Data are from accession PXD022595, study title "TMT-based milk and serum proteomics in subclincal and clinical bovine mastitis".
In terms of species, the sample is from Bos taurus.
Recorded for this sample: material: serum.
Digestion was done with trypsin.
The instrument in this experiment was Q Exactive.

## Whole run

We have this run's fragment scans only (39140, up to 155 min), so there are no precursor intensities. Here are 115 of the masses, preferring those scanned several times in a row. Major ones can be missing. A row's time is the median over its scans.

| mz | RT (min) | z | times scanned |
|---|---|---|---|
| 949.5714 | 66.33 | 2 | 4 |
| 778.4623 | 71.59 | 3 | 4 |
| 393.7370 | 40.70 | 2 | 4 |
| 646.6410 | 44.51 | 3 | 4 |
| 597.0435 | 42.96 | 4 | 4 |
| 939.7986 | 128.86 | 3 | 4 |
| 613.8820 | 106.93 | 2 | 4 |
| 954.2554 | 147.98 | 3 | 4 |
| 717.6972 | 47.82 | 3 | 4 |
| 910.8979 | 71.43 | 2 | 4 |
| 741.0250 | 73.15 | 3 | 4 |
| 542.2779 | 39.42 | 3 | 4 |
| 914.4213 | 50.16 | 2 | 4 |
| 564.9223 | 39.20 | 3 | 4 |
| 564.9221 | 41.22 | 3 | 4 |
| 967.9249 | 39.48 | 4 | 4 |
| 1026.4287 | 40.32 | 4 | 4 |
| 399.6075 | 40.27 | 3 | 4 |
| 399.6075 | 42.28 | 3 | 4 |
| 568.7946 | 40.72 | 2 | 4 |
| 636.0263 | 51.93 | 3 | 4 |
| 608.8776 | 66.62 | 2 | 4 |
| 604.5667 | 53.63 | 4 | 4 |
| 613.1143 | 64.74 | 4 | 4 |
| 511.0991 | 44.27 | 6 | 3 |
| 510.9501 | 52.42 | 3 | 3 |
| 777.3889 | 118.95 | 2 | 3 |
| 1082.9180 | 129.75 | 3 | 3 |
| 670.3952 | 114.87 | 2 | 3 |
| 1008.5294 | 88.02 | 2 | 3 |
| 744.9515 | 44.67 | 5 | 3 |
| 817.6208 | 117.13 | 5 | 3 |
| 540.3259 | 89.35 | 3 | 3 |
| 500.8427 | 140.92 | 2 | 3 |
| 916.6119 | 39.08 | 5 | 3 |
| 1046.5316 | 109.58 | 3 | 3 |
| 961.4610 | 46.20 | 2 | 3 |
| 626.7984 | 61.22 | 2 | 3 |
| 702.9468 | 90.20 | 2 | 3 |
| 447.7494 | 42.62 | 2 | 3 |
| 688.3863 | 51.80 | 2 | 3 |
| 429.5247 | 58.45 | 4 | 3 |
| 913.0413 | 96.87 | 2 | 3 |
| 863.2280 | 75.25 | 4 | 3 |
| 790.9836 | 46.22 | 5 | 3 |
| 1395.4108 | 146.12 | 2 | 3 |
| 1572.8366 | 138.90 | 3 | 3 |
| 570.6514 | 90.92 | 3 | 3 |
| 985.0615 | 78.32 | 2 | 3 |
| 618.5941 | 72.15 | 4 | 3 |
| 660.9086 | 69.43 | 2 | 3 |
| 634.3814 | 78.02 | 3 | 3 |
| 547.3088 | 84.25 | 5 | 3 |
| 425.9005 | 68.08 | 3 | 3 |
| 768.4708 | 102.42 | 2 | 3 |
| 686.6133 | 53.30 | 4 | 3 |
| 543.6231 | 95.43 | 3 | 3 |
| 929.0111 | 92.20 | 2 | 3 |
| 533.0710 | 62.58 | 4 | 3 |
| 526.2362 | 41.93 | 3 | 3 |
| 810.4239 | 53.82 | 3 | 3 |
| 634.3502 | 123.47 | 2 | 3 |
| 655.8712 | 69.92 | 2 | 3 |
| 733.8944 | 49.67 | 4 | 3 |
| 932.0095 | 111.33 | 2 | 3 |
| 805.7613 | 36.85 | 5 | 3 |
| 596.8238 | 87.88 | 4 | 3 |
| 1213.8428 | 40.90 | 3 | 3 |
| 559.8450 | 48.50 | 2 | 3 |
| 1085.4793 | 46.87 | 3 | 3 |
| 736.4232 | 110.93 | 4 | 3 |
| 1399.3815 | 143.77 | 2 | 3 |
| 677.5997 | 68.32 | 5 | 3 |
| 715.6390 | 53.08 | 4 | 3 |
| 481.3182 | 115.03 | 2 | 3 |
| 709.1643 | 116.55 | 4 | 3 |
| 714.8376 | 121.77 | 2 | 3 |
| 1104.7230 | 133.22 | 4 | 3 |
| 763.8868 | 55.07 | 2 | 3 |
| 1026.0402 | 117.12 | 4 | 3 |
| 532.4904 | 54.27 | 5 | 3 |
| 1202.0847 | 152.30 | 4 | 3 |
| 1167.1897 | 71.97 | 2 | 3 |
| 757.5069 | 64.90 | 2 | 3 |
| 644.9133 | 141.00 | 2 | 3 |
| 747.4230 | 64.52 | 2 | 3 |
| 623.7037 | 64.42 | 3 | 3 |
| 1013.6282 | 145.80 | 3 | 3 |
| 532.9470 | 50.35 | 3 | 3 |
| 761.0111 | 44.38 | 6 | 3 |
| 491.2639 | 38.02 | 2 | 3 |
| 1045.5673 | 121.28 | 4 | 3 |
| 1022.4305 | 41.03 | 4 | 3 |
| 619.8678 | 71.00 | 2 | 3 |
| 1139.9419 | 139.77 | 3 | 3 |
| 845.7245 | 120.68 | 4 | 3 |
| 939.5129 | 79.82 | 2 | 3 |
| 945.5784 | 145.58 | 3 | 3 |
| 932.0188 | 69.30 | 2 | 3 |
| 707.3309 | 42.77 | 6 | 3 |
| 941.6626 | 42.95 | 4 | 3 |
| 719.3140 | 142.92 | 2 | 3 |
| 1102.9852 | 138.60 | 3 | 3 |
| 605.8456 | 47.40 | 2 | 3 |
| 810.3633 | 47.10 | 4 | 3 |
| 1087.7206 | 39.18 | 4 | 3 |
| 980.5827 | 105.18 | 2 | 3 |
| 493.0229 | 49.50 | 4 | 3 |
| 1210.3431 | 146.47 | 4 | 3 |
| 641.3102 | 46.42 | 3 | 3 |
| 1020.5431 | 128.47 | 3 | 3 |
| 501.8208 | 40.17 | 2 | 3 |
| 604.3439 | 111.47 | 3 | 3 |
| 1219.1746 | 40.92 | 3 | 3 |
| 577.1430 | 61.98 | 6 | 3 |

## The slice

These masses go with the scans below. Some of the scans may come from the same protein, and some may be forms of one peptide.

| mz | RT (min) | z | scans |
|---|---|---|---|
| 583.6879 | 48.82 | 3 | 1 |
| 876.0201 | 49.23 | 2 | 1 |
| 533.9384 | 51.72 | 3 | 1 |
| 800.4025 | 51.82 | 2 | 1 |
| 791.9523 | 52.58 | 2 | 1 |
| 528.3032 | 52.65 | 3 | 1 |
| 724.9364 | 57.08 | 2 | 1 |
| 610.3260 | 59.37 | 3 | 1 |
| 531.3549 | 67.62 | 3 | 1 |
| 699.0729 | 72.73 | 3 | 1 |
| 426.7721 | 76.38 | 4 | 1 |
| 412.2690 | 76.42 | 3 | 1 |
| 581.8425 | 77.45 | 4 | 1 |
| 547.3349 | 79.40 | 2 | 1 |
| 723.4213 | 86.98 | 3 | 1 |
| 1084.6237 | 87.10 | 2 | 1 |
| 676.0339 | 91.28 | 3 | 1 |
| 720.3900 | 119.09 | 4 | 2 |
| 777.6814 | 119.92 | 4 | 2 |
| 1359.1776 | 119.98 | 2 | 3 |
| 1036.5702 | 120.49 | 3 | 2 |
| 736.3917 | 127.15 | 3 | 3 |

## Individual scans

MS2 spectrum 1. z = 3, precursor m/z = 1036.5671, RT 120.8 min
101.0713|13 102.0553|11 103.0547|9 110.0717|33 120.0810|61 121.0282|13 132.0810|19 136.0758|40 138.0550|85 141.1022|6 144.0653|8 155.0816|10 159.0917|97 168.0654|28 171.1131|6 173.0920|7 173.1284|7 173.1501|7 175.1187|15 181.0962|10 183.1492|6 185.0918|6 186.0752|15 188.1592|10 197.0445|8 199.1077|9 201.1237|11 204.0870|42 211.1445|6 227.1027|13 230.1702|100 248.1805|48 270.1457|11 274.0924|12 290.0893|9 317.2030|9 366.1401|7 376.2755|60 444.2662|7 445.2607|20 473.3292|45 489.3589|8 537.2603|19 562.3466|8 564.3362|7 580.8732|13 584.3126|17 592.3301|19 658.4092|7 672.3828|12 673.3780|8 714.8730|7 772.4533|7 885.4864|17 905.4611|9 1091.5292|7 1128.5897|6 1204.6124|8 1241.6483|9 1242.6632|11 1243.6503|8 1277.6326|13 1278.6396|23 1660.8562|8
Fragment ions: y1 +K(tmt) at 376.28, y3 +AD at 562.35, y6^2+ +LK(tmt)Q at 580.87, b1 +(tmt)-S at 317.20, b2 +Q at 445.26, b3 +F at 592.33, b6 +PES at 905.46, b7 +W at 1091.53, b8 +L at 1204.61, y4-18 at 672.38, y4-17 at 673.38, a3 at 564.34, imm. Q at 101.07, imm. E at 102.06, imm. F at 120.08, imm. W at 159.09, cleaved tag at 230.17
Top hit: (tmt)-SQFPESWLWTVIEDLK(tmt)QADK(tmt)
P(correct): 0.90
Protein: Complement C3 (C3, Q2UVX4)

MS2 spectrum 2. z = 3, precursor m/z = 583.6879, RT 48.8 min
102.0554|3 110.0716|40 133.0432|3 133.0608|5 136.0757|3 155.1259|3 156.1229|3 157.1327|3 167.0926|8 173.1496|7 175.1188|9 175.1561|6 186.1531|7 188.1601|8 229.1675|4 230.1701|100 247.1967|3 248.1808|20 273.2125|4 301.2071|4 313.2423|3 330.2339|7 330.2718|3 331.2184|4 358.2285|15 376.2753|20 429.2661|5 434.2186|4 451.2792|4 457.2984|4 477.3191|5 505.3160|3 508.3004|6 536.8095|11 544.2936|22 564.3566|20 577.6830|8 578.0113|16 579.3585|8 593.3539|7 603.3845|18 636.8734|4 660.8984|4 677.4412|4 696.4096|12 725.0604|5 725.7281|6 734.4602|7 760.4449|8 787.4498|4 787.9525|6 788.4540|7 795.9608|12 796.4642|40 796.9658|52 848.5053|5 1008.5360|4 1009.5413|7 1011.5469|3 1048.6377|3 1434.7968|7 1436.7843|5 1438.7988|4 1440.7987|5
Fragment ions: y1 +K(tmt) at 376.28, y2 +T at 477.32, y3 +S at 564.36, y4 +I at 677.44, y5 +G at 734.46, y6 +N at 848.51, y7^2+ +K(tmt) at 603.38, y8^2+ +D at 660.90, b1 +(tmt)-Q at 358.23, b2 +A at 429.27, b3 +D at 544.29, b4^2+ +K(tmt) at 451.28, b5^2+ +N at 508.30, b6^2+ +G at 536.81, b7^2+ +I at 593.35, b8^2+ +S at 636.87, a1 at 330.23, p-18^3+ at 577.68, p-17^3+ at 578.01, cleaved tag at 230.17
Top hit: (tmt)-QADK(tmt)NGISTK(tmt)
P(correct): 0.99
Protein: Complement C3 (C3, Q2UVX4)

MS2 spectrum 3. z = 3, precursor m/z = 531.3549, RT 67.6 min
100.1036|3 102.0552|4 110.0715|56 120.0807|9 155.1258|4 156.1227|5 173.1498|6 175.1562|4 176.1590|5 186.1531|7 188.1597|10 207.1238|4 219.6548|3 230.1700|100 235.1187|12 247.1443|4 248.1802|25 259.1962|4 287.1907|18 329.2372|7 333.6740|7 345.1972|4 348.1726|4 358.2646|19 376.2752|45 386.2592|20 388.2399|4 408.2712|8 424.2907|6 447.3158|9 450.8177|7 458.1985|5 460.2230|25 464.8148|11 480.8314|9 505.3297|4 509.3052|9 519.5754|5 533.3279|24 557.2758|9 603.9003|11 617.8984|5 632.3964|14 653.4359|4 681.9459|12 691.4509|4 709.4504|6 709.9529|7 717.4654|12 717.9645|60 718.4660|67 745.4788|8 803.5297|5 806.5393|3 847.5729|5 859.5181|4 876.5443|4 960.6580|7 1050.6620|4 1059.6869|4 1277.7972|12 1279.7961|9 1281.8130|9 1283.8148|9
Fragment ions: y1 +K(tmt) at 376.28, y3 +NK(tmt) at 847.57, y3^2+ at 424.29, y4 +L at 960.66, y4^2+ at 480.83, y6^2+ +FV at 603.90, y7^2+ +V at 653.44, b1 +(tmt)-G at 287.19, b2 +V at 386.26, b3 +F at 533.33, b4 +V at 632.40, b5 +L at 745.48, b6 +N at 859.52, a1 at 259.20, a2 at 358.26, a3 at 505.33, imm. F at 120.08, cleaved tag at 230.17
Top hit: (tmt)-GVFVLNK(tmt)K(tmt)
P(correct): 0.99
Protein: Complement C3 (C3, Q2UVX4)

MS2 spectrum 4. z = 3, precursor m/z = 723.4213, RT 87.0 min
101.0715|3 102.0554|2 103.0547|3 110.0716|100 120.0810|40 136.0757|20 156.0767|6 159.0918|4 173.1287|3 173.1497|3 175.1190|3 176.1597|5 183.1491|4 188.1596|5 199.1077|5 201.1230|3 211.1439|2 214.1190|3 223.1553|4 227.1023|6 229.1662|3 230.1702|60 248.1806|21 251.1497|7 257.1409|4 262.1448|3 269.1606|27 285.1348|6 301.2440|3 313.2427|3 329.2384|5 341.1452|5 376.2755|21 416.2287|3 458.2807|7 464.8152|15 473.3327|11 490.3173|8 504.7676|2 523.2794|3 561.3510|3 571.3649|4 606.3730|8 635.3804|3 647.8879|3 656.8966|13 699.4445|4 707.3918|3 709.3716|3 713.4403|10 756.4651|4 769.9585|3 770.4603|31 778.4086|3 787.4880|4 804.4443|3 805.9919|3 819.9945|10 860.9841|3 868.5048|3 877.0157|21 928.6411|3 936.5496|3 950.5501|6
Fragment ions: y2 +HL at 269.16, y3 +F at 416.23, b1 +(tmt)-V at 329.24, b2 +E at 458.28, b3 +L at 571.36, b4^2+ +K(tmt) at 464.82, b7^2+ +PGE at 606.37, b8^2+ +T at 656.90, b9^2+ +L at 713.44, b10^2+ +N at 770.46, b11^2+ +V at 819.99, b12^2+ +N at 877.02, b13^2+ +F at 950.55, y2-18 at 251.15, b8-18^2+ at 647.89, b12-17^2+ at 868.50, a1 at 301.24, int NV at 214.12, int FH-28 at 257.14, int FH at 285.13, imm. E at 102.06, imm. H at 110.07, imm. F at 120.08, cleaved tag at 230.17
Top hit: (tmt)-VELK(tmt)PGETLNVNFHL
P(correct): 0.99
Protein: Complement C3 (C3, Q2UVX4)

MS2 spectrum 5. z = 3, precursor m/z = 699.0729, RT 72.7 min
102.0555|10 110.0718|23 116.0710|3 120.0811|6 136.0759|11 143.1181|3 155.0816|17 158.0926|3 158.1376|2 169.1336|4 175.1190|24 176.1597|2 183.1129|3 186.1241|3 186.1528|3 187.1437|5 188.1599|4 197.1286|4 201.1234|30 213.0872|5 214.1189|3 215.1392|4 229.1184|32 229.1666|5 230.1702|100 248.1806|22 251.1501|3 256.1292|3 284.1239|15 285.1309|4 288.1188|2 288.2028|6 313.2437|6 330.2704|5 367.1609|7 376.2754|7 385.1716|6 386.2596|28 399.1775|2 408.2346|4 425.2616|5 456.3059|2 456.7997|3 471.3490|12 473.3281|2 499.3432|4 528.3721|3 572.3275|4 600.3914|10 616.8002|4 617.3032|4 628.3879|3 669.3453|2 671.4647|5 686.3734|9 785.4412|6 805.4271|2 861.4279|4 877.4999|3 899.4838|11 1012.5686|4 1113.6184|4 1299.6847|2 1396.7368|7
Fragment ions: y1 +R at 175.12, y2 +L at 288.20, y3 +H at 425.26, y4 +F at 572.33, y5 +N at 686.37, y6 +V at 785.44, y7 +N at 899.48, y8 +L at 1012.57, y9 +T at 1113.62, y11 +GE at 1299.68, y12 +P at 1396.74, y13^2+ +K(tmt) at 877.50, b2 +VE at 229.12, y1-17 at 158.09, y3-17 at 408.23, y5-17 at 669.35, a2 at 201.12, int PGE at 284.12, int GET at 288.12, int PGET at 385.17, int NFH at 399.18, int ELK(tmt) at 600.39, imm. E at 102.06, imm. H at 110.07, imm. F at 120.08, cleaved tag at 230.17
Top hit: VELK(tmt)PGETLNVNFHLR
P(correct): 0.90
Protein: Complement C3 (C3, Q2UVX4)

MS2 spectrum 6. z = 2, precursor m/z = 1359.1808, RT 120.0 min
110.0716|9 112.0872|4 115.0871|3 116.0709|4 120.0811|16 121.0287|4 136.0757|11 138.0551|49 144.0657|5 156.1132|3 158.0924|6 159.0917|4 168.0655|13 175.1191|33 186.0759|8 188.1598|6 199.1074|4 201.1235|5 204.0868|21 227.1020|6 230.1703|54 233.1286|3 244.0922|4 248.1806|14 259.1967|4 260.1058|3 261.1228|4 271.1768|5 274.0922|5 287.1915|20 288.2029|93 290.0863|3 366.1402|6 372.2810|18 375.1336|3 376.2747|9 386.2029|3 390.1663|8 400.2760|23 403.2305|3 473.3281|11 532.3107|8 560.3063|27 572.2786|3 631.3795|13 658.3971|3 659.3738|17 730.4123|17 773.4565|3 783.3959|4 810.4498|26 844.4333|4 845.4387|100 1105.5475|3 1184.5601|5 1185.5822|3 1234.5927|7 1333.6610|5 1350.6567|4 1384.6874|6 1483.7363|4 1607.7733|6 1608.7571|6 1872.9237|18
Fragment ions: y1 +R at 175.12, y2 +L at 288.20, y3 +D at 403.23, y6 +FFI at 810.45, y11 at 1384.69, y15 at 1872.92, b1 +(tmt)-G at 287.19, b2 +I at 400.28, b3 +C(cam) at 560.31, b4 +V at 659.37, b5 +A at 730.41, b6 +D at 845.44, b8 +PY at 1105.55, b9 +E at 1234.59, b10 +V at 1333.66, y1-17 at 158.09, y2-17 at 271.18, y3-17 at 386.20, a1 at 259.20, a2 at 372.28, a3 at 532.31, a4 at 631.38, p-17^2+ at 1350.66, int VT at 201.12, int PY-28 at 233.13, int QD at 244.09, int C(cam)V at 260.11, int PY at 261.12, int MQD at 375.13, int PYE at 390.17, imm. R-17 at 112.09, imm. F at 120.08, imm. Y at 136.08, cleaved tag at 230.17
Top hit: (tmt)-GIC(cam)VADPYEVTVMQDFFIDLR
P(correct): 0.99
Protein: Complement C3 (C3, Q2UVX4)

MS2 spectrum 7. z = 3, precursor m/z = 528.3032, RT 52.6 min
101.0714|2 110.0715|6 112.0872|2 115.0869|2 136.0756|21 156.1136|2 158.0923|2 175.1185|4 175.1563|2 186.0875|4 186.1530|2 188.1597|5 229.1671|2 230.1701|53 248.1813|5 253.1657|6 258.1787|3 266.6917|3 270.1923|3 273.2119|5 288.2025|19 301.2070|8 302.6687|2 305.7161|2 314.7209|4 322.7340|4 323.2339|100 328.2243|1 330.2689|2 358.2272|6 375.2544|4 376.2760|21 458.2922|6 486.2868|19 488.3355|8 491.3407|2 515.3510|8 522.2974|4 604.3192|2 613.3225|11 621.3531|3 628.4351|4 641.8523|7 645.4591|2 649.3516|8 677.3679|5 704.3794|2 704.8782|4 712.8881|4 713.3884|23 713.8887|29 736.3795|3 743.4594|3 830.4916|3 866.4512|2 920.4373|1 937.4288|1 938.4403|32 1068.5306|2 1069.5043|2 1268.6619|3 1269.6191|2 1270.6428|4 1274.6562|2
Fragment ions: y1 +K(tmt) at 376.28, y2^2+ +R at 266.69, y3 +L at 645.46, y3^2+ at 323.23, y9^2+ at 641.85, b1 +(tmt)-A at 301.21, b2 +G at 358.23, b3 +Q at 486.29, b4 +Y at 649.35, b5 +S at 736.38, b7 +SD at 938.44, b9^2+ +LR at 604.32, y2-17 at 515.35, y2-17^2+ at 258.18, y3-17 at 628.44, y3-17^2+ at 314.72, y4-17 at 743.46, y5-17 at 830.49, b7-18 at 920.44, a1 at 273.21, a3 at 458.29, a4 at 621.35, p-18^3+ at 522.30, int GQ-28 at 158.09, int GQ at 186.09, int LR at 270.19, imm. Q at 101.07, imm. R-17 at 112.09, imm. Y at 136.08, cleaved tag at 230.17
Top hit: (tmt)-AGQYSSDLRK(tmt)
P(correct): 0.99
Protein: Complement C3 (C3, Q2UVX4)

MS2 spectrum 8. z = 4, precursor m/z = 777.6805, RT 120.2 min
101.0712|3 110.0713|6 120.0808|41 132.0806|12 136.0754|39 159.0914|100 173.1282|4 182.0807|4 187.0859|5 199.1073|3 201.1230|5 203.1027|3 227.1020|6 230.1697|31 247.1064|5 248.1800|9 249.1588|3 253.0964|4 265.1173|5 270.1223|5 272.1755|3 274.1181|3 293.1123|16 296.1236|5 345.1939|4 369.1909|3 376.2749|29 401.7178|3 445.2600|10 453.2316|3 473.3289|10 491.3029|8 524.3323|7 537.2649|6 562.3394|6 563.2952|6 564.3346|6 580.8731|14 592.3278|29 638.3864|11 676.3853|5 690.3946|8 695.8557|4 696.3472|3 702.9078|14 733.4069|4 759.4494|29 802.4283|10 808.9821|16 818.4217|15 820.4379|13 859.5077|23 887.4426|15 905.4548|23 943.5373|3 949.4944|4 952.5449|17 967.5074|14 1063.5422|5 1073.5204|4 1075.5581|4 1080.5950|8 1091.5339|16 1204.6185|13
Same neutral mass as scan 1, in a different charge state. Recurring here: scan 1's b2, b3, b6, b7, b8, y1, y3 and y6^2+.
Fragment ions: y1 +K(tmt) at 376.27, y2 +D at 491.30, y3 +A at 562.34, y4 +Q at 690.39, y5^2+ +K(tmt) at 524.33, y6^2+ +L at 580.87, y7^2+ +D at 638.39, y8^2+ +E at 702.91, y9^2+ +I at 759.45, y10^2+ +V at 808.98, y11^2+ +T at 859.51, y12^2+ +W at 952.54, b2 +(tmt)-SQ at 445.26, b3 +F at 592.33, b5 +PE at 818.42, b6 +S at 905.45, b7 +W at 1091.53, b8 +L at 1204.62, y12-18^2+ at 943.54, b6-18 at 887.44, b7-18 at 1073.52, a3 at 564.33, a7 at 1063.54, int TV-28 at 173.13, int PE-28 at 199.11, int TV at 201.12, int PE at 227.10, int SW at 274.12, imm. Q at 101.07, imm. F at 120.08, imm. W at 159.09, cleaved tag at 230.17
Top hit: (tmt)-SQFPESWLWTVIEDLK(tmt)QADK(tmt)
P(correct): 0.99
Protein: Complement C3 (C3, Q2UVX4)

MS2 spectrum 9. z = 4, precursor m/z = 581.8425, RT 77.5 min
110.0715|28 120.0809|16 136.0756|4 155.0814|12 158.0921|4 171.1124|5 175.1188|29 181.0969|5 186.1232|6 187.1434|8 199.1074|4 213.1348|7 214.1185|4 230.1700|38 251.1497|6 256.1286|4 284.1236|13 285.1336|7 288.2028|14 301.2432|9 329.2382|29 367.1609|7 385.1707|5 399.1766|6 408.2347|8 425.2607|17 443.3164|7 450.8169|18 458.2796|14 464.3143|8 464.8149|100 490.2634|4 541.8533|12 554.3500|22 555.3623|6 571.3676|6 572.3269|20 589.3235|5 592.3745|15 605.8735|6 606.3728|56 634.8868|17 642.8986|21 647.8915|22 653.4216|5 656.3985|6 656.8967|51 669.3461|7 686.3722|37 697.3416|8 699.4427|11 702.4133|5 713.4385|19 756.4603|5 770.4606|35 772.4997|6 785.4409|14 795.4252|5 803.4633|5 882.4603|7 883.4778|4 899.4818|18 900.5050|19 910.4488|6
Relative to scan 5, the neutral mass is about 229.14 Da heavier. The peaks in common include that scan's y1, y2, y3, y4, y5, y6 and y7.
Fragment ions: y1 +R at 175.12, y2 +L at 288.20, y3 +H at 425.26, y3^2+ at 213.13, y4 +F at 572.33, y5 +N at 686.37, y6 +V at 785.44, y7 +N at 899.48, b1 +(tmt)-V at 329.24, b2 +E at 458.28, b3 +L at 571.37, b4^2+ +K(tmt) at 464.81, b6^2+ +PG at 541.85, b7^2+ +E at 606.37, b8^2+ +T at 656.90, b9^2+ +L at 713.44, b10^2+ +N at 770.46, y1-17 at 158.09, y3-17 at 408.23, y5-17 at 669.35, y7-17 at 882.46, b8-18^2+ at 647.89, a1 at 301.24, int PG at 155.08, int NV-28 at 186.12, int NV at 214.12, int HL at 251.15, int PGE at 284.12, int FH at 285.13, int PGET at 385.17, int NFH at 399.18, imm. H at 110.07, imm. F at 120.08, cleaved tag at 230.17
Top hit: (tmt)-VELK(tmt)PGETLNVNFHLR
P(correct): 0.99
Protein: Complement C3 (C3, Q2UVX4)
Probable second peptide in the scan: (tmt)-VPQVSTPTLVEVSR/3 at m/z 581.01, with y4 at 490.26, b3 at 554.35, b4 at 653.42, y6 at 702.41, y7 at 803.46

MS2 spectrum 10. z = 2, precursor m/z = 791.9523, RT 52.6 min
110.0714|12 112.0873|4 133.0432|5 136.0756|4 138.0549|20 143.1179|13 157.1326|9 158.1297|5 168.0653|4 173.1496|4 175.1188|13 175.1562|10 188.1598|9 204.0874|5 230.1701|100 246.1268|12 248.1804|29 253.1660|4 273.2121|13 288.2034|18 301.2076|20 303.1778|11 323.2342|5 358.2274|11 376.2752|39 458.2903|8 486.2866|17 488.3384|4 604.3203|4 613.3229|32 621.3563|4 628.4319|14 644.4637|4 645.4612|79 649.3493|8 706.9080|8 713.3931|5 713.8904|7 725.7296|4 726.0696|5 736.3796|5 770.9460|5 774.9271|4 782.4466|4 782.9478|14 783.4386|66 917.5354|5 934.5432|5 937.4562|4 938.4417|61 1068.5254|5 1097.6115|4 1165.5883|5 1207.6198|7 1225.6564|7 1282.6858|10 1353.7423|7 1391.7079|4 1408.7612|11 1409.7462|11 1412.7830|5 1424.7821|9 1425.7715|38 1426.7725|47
Same neutral mass as scan 7, in a different charge state and at about the same time. The peaks in common include scan 7's b2, b3, b4, b5, b7, b9^2+, y1 and y3.
Fragment ions: y1 +K(tmt) at 376.28, y3 +LR at 645.46, y6 +SSD at 934.54, y7 +Y at 1097.61, y8 +Q at 1225.66, y9 +G at 1282.69, b1 +(tmt)-A at 301.21, b2 +G at 358.23, b3 +Q at 486.29, b4 +Y at 649.35, b5 +S at 736.38, b7 +SD at 938.44, b9 +LR at 1207.62, b9^2+ at 604.32, y3-17 at 628.43, y6-17 at 917.54, a1 at 273.21, a3 at 458.29, a4 at 621.36, p-18^2+ at 782.95, p-17^2+ at 783.44, imm. R-17 at 112.09, imm. Y at 136.08, cleaved tag at 230.17
Top hit: (tmt)-AGQYSSDLRK(tmt)
P(correct): 0.99
Protein: Complement C3 (C3, Q2UVX4)

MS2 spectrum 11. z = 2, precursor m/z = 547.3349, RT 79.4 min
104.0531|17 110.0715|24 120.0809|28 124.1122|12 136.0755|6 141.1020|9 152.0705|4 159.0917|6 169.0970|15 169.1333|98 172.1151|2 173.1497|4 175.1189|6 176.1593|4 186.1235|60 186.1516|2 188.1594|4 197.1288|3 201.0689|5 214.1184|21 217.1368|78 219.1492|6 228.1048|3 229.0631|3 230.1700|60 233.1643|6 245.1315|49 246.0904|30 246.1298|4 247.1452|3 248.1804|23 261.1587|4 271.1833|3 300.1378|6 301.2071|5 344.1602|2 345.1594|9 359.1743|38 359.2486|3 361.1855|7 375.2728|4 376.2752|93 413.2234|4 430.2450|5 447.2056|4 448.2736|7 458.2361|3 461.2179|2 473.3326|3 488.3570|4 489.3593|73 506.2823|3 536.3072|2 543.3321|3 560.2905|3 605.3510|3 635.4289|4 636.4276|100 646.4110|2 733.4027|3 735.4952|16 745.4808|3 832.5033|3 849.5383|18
Fragment ions: y1 +K(tmt) at 376.28, y2 +L at 489.36, y3 +F at 636.43, y4 +V at 735.50, y5 +N at 849.54, b2 +LM at 245.13, b3 +N at 359.17, y1-17 at 359.25, a2 at 217.14, int NV-28 at 186.12, int NV at 214.12, int VF-28 at 219.15, int FL-28 at 233.16, int MN at 246.09, int VF at 247.15, int FL at 261.16, int MNV at 345.16, int NVF at 361.19, imm. M at 104.05, imm. F at 120.08, cleaved tag at 230.17
Top hit: LMNVFLK(tmt)
P(correct): 0.98
Protein: Complement C3 (C3, Q2UVX4)

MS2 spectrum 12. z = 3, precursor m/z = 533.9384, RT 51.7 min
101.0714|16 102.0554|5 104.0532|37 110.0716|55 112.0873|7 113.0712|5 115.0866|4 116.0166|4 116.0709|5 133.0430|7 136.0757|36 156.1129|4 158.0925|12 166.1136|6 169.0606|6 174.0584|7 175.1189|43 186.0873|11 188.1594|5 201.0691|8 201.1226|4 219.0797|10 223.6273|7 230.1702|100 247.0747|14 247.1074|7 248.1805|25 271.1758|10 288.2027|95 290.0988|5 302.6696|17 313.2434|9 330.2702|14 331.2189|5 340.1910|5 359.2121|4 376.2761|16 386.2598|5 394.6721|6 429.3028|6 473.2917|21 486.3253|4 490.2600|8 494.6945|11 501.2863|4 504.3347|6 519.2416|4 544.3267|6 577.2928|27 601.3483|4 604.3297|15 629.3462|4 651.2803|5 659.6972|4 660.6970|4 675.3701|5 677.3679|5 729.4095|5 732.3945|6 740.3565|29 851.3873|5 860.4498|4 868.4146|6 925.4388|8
Fragment ions: y1 +R at 175.12, y2 +L at 288.20, y4 +SD at 490.26, y5 +S at 577.29, y6 +Y at 740.36, y7 +Q at 868.41, y8 +G at 925.44, y10^2+ +K(tmt)A at 677.37, b2 +MD at 247.07, b3 +K(tmt) at 604.33, b3^2+ at 302.67, b4 +A at 675.37, b5 +G at 732.39, b6 +Q at 860.45, y1-17 at 158.09, y2-17 at 271.18, y7-17 at 851.39, a2 at 219.08, int GQ at 186.09, int SSD at 290.10, int K(tmt)A at 429.30, int DK(tmt) at 473.29, int K(tmt)AG at 486.33, int DK(tmt)A at 544.33, int DK(tmt)AG at 601.35, imm. Q at 101.07, imm. M at 104.05, imm. R-17 at 112.09, imm. Y at 136.08, cleaved tag at 230.17
Top hit: MDK(tmt)AGQYSSDLR
P(correct): 0.99
Protein: Complement C3 (C3, Q2UVX4)

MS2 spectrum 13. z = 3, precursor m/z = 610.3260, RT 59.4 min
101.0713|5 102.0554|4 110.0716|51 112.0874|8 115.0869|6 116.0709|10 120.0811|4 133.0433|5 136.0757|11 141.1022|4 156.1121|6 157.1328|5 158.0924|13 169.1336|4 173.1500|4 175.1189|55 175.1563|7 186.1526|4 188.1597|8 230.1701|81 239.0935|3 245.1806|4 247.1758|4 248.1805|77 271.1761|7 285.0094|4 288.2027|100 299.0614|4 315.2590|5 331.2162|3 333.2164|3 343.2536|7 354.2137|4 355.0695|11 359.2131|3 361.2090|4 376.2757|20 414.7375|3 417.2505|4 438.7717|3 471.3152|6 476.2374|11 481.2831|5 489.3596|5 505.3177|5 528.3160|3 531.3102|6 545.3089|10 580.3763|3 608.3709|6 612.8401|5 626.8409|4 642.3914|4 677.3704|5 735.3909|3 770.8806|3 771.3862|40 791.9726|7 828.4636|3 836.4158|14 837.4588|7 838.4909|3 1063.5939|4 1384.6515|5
Compared with scan 12, the neutral mass is about 229.16 Da heavier. Shared peaks include scan 12's y1, y2 and y10^2+. Moved by the same mass, divided by the ion's charge: that scan's b2 to 476.24, b3^2+ to 417.25.
Fragment ions: y1 +R at 175.12, y2 +L at 288.20, y10^2+ at 677.37, b1 +(tmt)-M at 361.21, b2 +D at 476.24, b3^2+ +K(tmt) at 417.25, b5^2+ +AG at 481.28, b6^2+ +Q at 545.31, b7^2+ +Y at 626.84, b10^2+ +SSD at 771.39, y1-17 at 158.09, y2-17 at 271.18, a1 at 333.22, imm. Q at 101.07, imm. R-17 at 112.09, imm. Y at 136.08, cleaved tag at 230.17
Top hit: (tmt)-MDK(tmt)AGQYSSDLR
P(correct): 0.99
Protein: Complement C3 (C3, Q2UVX4)

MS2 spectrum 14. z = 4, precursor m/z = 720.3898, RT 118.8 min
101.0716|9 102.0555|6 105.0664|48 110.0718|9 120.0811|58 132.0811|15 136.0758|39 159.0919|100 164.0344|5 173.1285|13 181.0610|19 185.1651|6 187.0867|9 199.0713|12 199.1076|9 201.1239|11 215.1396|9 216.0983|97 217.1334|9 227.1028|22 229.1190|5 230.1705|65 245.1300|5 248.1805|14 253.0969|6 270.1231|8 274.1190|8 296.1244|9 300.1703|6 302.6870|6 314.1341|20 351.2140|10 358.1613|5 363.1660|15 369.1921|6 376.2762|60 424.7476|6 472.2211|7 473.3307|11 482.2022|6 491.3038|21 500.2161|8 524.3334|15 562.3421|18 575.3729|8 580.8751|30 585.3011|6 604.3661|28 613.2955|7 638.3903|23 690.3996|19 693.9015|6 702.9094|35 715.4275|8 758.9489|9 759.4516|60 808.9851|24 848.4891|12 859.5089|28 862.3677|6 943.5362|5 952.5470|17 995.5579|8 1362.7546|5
Against scan 1, this peptide measures about 229.15 Da lighter. The peaks in common include that scan's y1, y3 and y6^2+. Moved by the same mass: that scan's b7 to 862.37.
Fragment ions: y1 +K(tmt) at 376.28, y2 +D at 491.30, y3 +A at 562.34, y4 +Q at 690.40, y5^2+ +K(tmt) at 524.33, y6^2+ +L at 580.88, y7^2+ +D at 638.39, y8^2+ +E at 702.91, y9^2+ +I at 759.45, y10^2+ +V at 808.99, y11^2+ +T at 859.51, y12^2+ +W at 952.55, b2 +SQ at 216.10, b3 +F at 363.17, b7 at 862.37, y8-18^2+ at 693.90, y12-18^2+ at 943.54, b2-17 at 199.07, int TV-28 at 173.13, int PE-28 at 199.11, int TV at 201.12, int FP-28 at 217.13, int PE at 227.10, int DL at 229.12, int FP at 245.13, int SW at 274.12, int PES-18 at 296.12, int WL at 300.17, int PES at 314.13, int IED at 358.16, int PESW at 500.22, int PESWL at 613.30, imm. Q at 101.07, imm. E at 102.06, imm. F at 120.08, imm. W at 159.09, cleaved tag at 230.17
Top hit: SQFPESWLWTVIEDLK(tmt)QADK(tmt)
P(correct): 0.99
Protein: Complement C3 (C3, Q2UVX4)

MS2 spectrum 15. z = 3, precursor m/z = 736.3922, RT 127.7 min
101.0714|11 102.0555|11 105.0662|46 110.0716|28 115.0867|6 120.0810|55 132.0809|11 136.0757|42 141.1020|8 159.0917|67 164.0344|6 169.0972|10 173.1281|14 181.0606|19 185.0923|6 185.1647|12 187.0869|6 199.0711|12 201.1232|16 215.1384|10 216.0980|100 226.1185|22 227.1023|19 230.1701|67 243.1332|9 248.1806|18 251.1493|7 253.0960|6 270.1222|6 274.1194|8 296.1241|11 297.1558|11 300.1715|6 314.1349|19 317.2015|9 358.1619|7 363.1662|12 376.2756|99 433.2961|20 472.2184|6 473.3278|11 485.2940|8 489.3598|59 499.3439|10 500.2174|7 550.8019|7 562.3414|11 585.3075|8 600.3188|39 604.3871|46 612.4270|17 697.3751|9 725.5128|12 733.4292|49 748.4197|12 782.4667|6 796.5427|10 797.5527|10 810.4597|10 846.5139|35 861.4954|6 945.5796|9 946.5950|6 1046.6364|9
Compared with scan 14, this peptide measures about 671.38 Da lighter. The peaks in common include scan 14's b2, b3 and y1.
Fragment ions: y1 +K(tmt) at 376.28, y2 +L at 489.36, y3 +D at 604.39, y4 +E at 733.43, y5 +I at 846.51, y6 +V at 945.58, y7 +T at 1046.64, b2 +SQ at 216.10, b3 +F at 363.17, b2-17 at 199.07, int TV-28 at 173.13, int TV at 201.12, int IE-28 at 215.14, int PE at 227.10, int IE at 243.13, int SW at 274.12, int PES-18 at 296.12, int WL at 300.17, int PES at 314.13, int IED at 358.16, int PESW at 500.22, imm. Q at 101.07, imm. E at 102.06, imm. F at 120.08, imm. W at 159.09, cleaved tag at 230.17
Top hit: SQFPESWLWTVIEDLK(tmt)
P(correct): 0.99
Protein: Complement C3 (C3, Q2UVX4)

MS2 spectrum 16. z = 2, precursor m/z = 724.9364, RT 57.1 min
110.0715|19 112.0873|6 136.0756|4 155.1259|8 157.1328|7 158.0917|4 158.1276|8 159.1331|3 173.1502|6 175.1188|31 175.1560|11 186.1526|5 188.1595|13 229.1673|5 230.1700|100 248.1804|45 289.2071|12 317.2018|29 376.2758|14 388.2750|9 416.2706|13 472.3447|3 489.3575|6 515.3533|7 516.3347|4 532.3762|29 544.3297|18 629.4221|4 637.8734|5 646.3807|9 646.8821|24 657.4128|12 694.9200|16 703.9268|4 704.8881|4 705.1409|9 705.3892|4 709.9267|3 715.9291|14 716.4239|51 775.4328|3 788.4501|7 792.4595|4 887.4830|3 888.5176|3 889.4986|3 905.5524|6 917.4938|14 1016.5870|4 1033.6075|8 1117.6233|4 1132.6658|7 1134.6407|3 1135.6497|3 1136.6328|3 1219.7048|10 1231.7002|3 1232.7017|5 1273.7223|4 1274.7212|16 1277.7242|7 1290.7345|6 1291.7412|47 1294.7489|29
Fragment ions: y1 +R at 175.12, y2 +K(tmt) at 532.38, y4 +ME at 792.46, y5 +L at 905.55, y6 +Q at 1033.61, y7 +V at 1132.67, b1 +(tmt)-S at 317.20, b2 +V at 416.27, b3 +Q at 544.33, b4 +L at 657.41, b5 +M at 788.45, b6 +E at 917.49, b7^2+ +K(tmt) at 637.87, y1-17 at 158.09, y2-17 at 515.35, y4-17 at 775.43, y5-17 at 888.52, a1 at 289.21, a2 at 388.28, a3 at 516.33, a4 at 629.42, a6 at 889.50, p-18^2+ at 715.93, p-17^2+ at 716.42, imm. R-17 at 112.09, cleaved tag at 230.17
Top hit: (tmt)-SVQLMEK(tmt)R
P(correct): 0.99
Protein: Complement C3 (C3, Q2UVX4)

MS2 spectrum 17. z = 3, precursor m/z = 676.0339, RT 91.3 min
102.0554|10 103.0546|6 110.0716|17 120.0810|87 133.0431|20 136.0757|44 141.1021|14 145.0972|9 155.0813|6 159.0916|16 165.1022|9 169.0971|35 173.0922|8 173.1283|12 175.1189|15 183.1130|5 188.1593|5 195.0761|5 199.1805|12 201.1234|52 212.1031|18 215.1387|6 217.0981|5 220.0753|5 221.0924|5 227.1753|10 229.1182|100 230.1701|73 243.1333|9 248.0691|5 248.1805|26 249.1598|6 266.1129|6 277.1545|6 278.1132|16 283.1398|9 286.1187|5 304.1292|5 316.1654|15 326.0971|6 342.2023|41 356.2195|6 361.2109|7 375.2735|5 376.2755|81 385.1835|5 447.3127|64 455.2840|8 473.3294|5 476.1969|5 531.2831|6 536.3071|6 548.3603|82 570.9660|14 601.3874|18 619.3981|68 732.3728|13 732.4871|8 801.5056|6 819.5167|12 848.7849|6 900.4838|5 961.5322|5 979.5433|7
Fragment ions: y1 +K(tmt) at 376.28, y2 +A at 447.31, y3 +T at 548.36, y4 +A at 619.40, y5 +L at 732.49, y6 +S at 819.52, y7 +C(cam) at 979.54, b2 +VE at 229.12, b3 +L at 342.20, b4 +L at 455.28, b8 at 900.48, y4-18 at 601.39, y6-18 at 801.51, y7-18 at 961.53, a2 at 201.12, int PA-28 at 141.10, int AT-28 at 145.10, int AT-18 at 155.08, int PA at 169.10, int AT at 173.09, int LL-28 at 199.18, int NP at 212.10, int EL-28 at 215.14, int C(cam)S-28 at 220.08, int LL at 227.18, int EL at 243.13, int C(cam)S at 248.07, int LY-28 at 249.16, int LY at 277.15, int YN at 278.11, int NPA at 283.14, int PAF at 316.17, int ELL at 356.22, int PAFC(cam) at 476.20, imm. E at 102.06, imm. F at 120.08, imm. C(cam) at 133.04, imm. Y at 136.08, cleaved tag at 230.17
Top hit: VELLYNPAFC(cam)SLATAK(tmt)
P(correct): 0.99
Protein: Complement C3 (C3, Q2UVX4)

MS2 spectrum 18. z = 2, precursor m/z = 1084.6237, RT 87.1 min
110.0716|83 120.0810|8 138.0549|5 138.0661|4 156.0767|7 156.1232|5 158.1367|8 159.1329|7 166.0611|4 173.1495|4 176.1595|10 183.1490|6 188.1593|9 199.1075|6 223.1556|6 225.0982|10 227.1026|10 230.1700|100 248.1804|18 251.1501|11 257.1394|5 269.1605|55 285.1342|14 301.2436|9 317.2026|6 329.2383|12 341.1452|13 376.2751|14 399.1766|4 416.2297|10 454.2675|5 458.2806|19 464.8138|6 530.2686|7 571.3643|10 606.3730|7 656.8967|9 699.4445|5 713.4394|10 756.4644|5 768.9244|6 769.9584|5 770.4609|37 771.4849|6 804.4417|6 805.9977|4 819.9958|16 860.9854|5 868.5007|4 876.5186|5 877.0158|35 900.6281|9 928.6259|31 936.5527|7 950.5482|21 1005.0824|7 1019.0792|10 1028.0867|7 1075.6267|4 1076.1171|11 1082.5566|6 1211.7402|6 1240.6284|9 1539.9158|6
The same neutral mass as scan 4, at another charge and at about the same time. The peaks in common include scan 4's b8^2+, b9^2+, b10^2+, b11^2+, b12^2+, b13^2+, y2 and y3.
Fragment ions: y2 +HL at 269.16, y3 +F at 416.23, y4 +N at 530.27, y11 at 1240.63, b1 +(tmt)-V at 329.24, b2 +E at 458.28, b3 +L at 571.36, b4 +K(tmt) at 928.63, b7 +PGE at 1211.74, b7^2+ at 606.37, b8^2+ +T at 656.90, b9^2+ +L at 713.44, b10 +N at 1539.92, b10^2+ at 770.46, b11^2+ +V at 820.00, b12^2+ +N at 877.02, b13^2+ +F at 950.55, b14^2+ +H at 1019.08, y2-18 at 251.15, b12-17^2+ at 868.50, a1 at 301.24, a4 at 900.63, p-18^2+ at 1075.63, p-17^2+ at 1076.12, int FH-28 at 257.14, int FH at 285.13, int NFH at 399.18, imm. H at 110.07, imm. F at 120.08, cleaved tag at 230.17
Top hit: (tmt)-VELK(tmt)PGETLNVNFHL
P(correct): 0.99
Protein: Complement C3 (C3, Q2UVX4)

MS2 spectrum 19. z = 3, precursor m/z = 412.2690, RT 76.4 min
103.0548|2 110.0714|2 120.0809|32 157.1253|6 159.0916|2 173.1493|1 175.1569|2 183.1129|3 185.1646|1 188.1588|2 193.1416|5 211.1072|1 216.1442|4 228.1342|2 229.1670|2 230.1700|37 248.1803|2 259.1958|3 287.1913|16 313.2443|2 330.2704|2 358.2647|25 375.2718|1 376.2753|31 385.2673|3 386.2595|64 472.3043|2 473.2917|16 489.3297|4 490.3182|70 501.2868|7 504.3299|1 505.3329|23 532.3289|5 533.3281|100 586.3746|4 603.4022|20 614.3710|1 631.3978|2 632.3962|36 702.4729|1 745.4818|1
Compared with scan 3, the neutral mass is about 357.26 Da lighter. Recurring here: that scan's b1, b2, b3, b4, b5 and y1. Shifted by that mass: scan 3's y3 to 490.32 (y2 here), y4 to 603.40 (y3 here).
Fragment ions: y1 +K(tmt) at 376.28, y2 +N at 490.32, y3 +L at 603.40, y4 +V at 702.47, b1 +(tmt)-G at 287.19, b2 +V at 386.26, b3 +F at 533.33, b4 +V at 632.40, b5 +L at 745.48, y2-18 at 472.30, y2-17 at 473.29, y3-17 at 586.37, a1 at 259.20, a2 at 358.26, a3 at 505.33, int LN at 228.13, imm. F at 120.08, cleaved tag at 230.17
Top hit: (tmt)-GVFVLNK(tmt)
P(correct): 0.99
Protein: Complement C3 (C3, Q2UVX4)

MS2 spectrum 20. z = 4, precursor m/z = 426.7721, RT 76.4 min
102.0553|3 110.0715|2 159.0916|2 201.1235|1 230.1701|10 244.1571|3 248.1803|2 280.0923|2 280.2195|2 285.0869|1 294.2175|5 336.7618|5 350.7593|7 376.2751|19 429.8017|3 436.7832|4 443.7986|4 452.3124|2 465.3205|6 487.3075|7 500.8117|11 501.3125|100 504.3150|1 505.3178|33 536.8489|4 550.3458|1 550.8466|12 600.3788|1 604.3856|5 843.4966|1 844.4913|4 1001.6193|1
Fragment ions: y1 +K(tmt) at 376.28, y2 +E at 505.32, y3 +V at 604.39, b1^2+ +(tmt)-K(tmt) at 294.22, b2^2+ +I at 350.76, b3^2+ +W at 443.80, b4 +D at 1001.62, b4^2+ at 501.31, b5^2+ +V at 550.85, b6^2+ +V at 600.38, y2-18 at 487.31, y2-18^2+ at 244.16, imm. E at 102.06, imm. W at 159.09, cleaved tag at 230.17
Top hit: (tmt)-K(tmt)IWDVVEK(tmt)
P(correct): 0.99
Protein: Complement C3 (C3, Q2UVX4)

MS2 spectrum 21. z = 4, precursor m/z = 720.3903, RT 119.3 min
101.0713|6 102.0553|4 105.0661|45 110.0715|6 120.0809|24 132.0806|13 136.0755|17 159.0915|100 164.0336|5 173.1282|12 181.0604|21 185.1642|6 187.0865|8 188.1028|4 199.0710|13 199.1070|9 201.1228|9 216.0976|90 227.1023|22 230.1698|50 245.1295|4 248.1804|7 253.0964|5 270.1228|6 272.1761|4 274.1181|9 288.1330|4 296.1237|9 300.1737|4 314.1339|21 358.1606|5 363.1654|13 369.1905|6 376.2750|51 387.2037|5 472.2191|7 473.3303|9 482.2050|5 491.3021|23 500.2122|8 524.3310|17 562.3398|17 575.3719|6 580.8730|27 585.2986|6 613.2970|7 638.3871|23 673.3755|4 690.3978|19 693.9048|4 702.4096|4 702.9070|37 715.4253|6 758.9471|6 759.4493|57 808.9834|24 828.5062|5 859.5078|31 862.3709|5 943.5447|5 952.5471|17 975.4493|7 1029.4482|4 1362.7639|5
Same precursor as scan 14. The peaks in common include scan 14's y5^2+, y6^2+, y7^2+, y8^2+, y9^2+, y10^2+, y11^2+ and y12^2+.
Fragment ions: y1 +K(tmt) at 376.28, y2 +D at 491.30, y3 +A at 562.34, y4 +Q at 690.40, y5^2+ +K(tmt) at 524.33, y6^2+ +L at 580.87, y7^2+ +D at 638.39, y8^2+ +E at 702.91, y9^2+ +I at 759.45, y10^2+ +V at 808.98, y11^2+ +T at 859.51, y12^2+ +W at 952.55, b2 +SQ at 216.10, b3 +F at 363.17, b7 at 862.37, b8 +L at 975.45, y4-17 at 673.38, y8-18^2+ at 693.90, y12-18^2+ at 943.54, b2-17 at 199.07, a2 at 188.10, int TV-28 at 173.13, int PE-28 at 199.11, int TV at 201.12, int PE at 227.10, int FP at 245.13, int WT-18 at 270.12, int SW at 274.12, int WT at 288.13, int PES-18 at 296.12, int PES at 314.13, int IED at 358.16, int SWL-18 at 369.19, int SWL at 387.20, int PESW at 500.21, int PESWL at 613.30, imm. Q at 101.07, imm. E at 102.06, imm. F at 120.08, imm. W at 159.09, cleaved tag at 230.17
Top hit: SQFPESWLWTVIEDLK(tmt)QADK(tmt)
P(correct): 0.99
Protein: Complement C3 (C3, Q2UVX4)

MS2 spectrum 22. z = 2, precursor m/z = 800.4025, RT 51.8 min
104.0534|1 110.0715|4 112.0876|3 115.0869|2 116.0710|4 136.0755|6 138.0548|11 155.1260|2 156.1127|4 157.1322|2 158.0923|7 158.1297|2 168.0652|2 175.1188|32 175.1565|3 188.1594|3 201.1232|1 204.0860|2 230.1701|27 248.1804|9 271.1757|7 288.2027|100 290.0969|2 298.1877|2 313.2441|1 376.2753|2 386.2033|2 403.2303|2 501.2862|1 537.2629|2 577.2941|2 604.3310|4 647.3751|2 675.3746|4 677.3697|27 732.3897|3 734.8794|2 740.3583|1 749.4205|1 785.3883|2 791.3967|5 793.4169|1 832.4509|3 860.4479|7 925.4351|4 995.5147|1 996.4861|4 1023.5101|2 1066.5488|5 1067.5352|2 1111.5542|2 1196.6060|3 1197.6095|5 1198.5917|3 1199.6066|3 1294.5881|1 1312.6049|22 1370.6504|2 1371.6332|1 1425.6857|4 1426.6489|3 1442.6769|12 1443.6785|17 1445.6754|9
The same neutral mass as scan 12, in a different charge state and at about the same time. The peaks in common include that scan's b5, b6, y1, y2, y5, y6, y8 and y10^2+.
Fragment ions: y1 +R at 175.12, y2 +L at 288.20, y3 +D at 403.23, y5 +SS at 577.29, y6 +Y at 740.36, y8 +GQ at 925.44, y10^2+ +K(tmt)A at 677.37, y11^2+ +D at 734.88, b3 +MDK(tmt) at 604.33, b4 +A at 675.37, b5 +G at 732.39, b6 +Q at 860.45, b7 +Y at 1023.51, b10 +SSD at 1312.60, b11 +L at 1425.69, y1-17 at 158.09, y2-17 at 271.18, y3-17 at 386.20, b10-18 at 1294.59, a4 at 647.38, a6 at 832.45, a7 at 995.51, p-18^2+ at 791.40, int SSD at 290.10, imm. M at 104.05, imm. R-17 at 112.09, imm. Y at 136.08, cleaved tag at 230.17
Top hit: MDK(tmt)AGQYSSDLR
P(correct): 0.99
Protein: Complement C3 (C3, Q2UVX4)

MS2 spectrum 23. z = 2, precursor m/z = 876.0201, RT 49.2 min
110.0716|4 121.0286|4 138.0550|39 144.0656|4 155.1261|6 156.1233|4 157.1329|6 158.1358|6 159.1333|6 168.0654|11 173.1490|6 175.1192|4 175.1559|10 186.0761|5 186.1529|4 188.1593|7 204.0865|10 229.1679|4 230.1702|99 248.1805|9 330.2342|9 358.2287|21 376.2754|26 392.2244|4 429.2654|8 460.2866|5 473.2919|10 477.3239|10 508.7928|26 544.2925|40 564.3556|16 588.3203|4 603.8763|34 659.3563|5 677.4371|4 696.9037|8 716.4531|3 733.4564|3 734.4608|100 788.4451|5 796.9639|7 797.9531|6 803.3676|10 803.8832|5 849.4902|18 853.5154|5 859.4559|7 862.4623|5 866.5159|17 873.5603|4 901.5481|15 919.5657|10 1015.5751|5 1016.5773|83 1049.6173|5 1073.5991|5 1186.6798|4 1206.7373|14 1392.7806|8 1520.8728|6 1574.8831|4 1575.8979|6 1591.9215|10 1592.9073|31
Fragment ions: y1 +K(tmt) at 376.28, y2 +T at 477.32, y3 +S at 564.36, y4 +I at 677.44, y5 +G at 734.46, y6 +N(deam) at 849.49, y7 +K(tmt) at 1206.74, y7^2+ at 603.88, y9^2+ +AD at 696.90, b1 +(tmt)-Q at 358.23, b2 +A at 429.27, b3 +D at 544.29, b4 +K(tmt) at 901.55, b5 +N(deam) at 1016.58, b5^2+ at 508.79, b6 +G at 1073.60, b7 +I at 1186.68, y5-18 at 716.45, a1 at 330.23, a4 at 873.56, p-18^2+ at 866.52, int DK(tmt) at 473.29, int DK(tmt)N(deam) at 588.32, int ADK(tmt)N(deam) at 659.36, cleaved tag at 230.17
Top hit: (tmt)-QADK(tmt)N(deam)GISTK(tmt) as its M+1 isotope
P(correct): 0.90
Protein: Complement C3 (C3, Q2UVX4)

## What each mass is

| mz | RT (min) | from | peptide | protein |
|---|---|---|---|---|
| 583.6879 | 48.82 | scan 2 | (tmt)-QADK(tmt)NGISTK(tmt) | C3 |
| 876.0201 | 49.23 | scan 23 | (tmt)-QADK(tmt)N(deam)GISTK(tmt) as its M+1 isotope | C3 |
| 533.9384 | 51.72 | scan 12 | MDK(tmt)AGQYSSDLR | C3 |
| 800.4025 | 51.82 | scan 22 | MDK(tmt)AGQYSSDLR | C3 |
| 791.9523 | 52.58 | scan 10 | (tmt)-AGQYSSDLRK(tmt) | C3 |
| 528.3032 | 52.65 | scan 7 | (tmt)-AGQYSSDLRK(tmt) | C3 |
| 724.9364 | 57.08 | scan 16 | (tmt)-SVQLMEK(tmt)R | C3 |
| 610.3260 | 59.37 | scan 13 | (tmt)-MDK(tmt)AGQYSSDLR | C3 |
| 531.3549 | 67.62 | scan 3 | (tmt)-GVFVLNK(tmt)K(tmt) | C3 |
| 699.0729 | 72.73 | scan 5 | VELK(tmt)PGETLNVNFHLR | C3 |
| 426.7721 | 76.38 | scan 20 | (tmt)-K(tmt)IWDVVEK(tmt) | C3 |
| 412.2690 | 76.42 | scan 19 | (tmt)-GVFVLNK(tmt) | C3 |
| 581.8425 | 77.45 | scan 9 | (tmt)-VELK(tmt)PGETLNVNFHLR | C3 |
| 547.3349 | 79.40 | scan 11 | LMNVFLK(tmt) | C3 |
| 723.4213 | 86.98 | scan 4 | (tmt)-VELK(tmt)PGETLNVNFHL | C3 |
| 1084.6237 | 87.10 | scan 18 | (tmt)-VELK(tmt)PGETLNVNFHL | C3 |
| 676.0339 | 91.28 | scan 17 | VELLYNPAFC(cam)SLATAK(tmt) | C3 |
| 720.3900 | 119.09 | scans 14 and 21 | SQFPESWLWTVIEDLK(tmt)QADK(tmt) | C3 |
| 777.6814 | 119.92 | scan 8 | (tmt)-SQFPESWLWTVIEDLK(tmt)QADK(tmt) | C3 |
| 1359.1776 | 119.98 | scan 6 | (tmt)-GIC(cam)VADPYEVTVMQDFFIDLR | C3 |
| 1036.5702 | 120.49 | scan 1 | (tmt)-SQFPESWLWTVIEDLK(tmt)QADK(tmt) | C3 |
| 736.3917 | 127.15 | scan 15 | SQFPESWLWTVIEDLK(tmt) | C3 |

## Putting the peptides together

- Scans 1, 2, 3, 4, 5, 6, 7, 8, 9, 10, 11, 12, 13, 14, 15, 16, 17, 18, 19, 20, 21, 22 and 23: 14 peptides of Complement C3 (C3, Q2UVX4). These scans cover residues 461-476, 599-606, 613-620, 670-690, 763-795, 813-833 and 863-878 of its 1661 residues.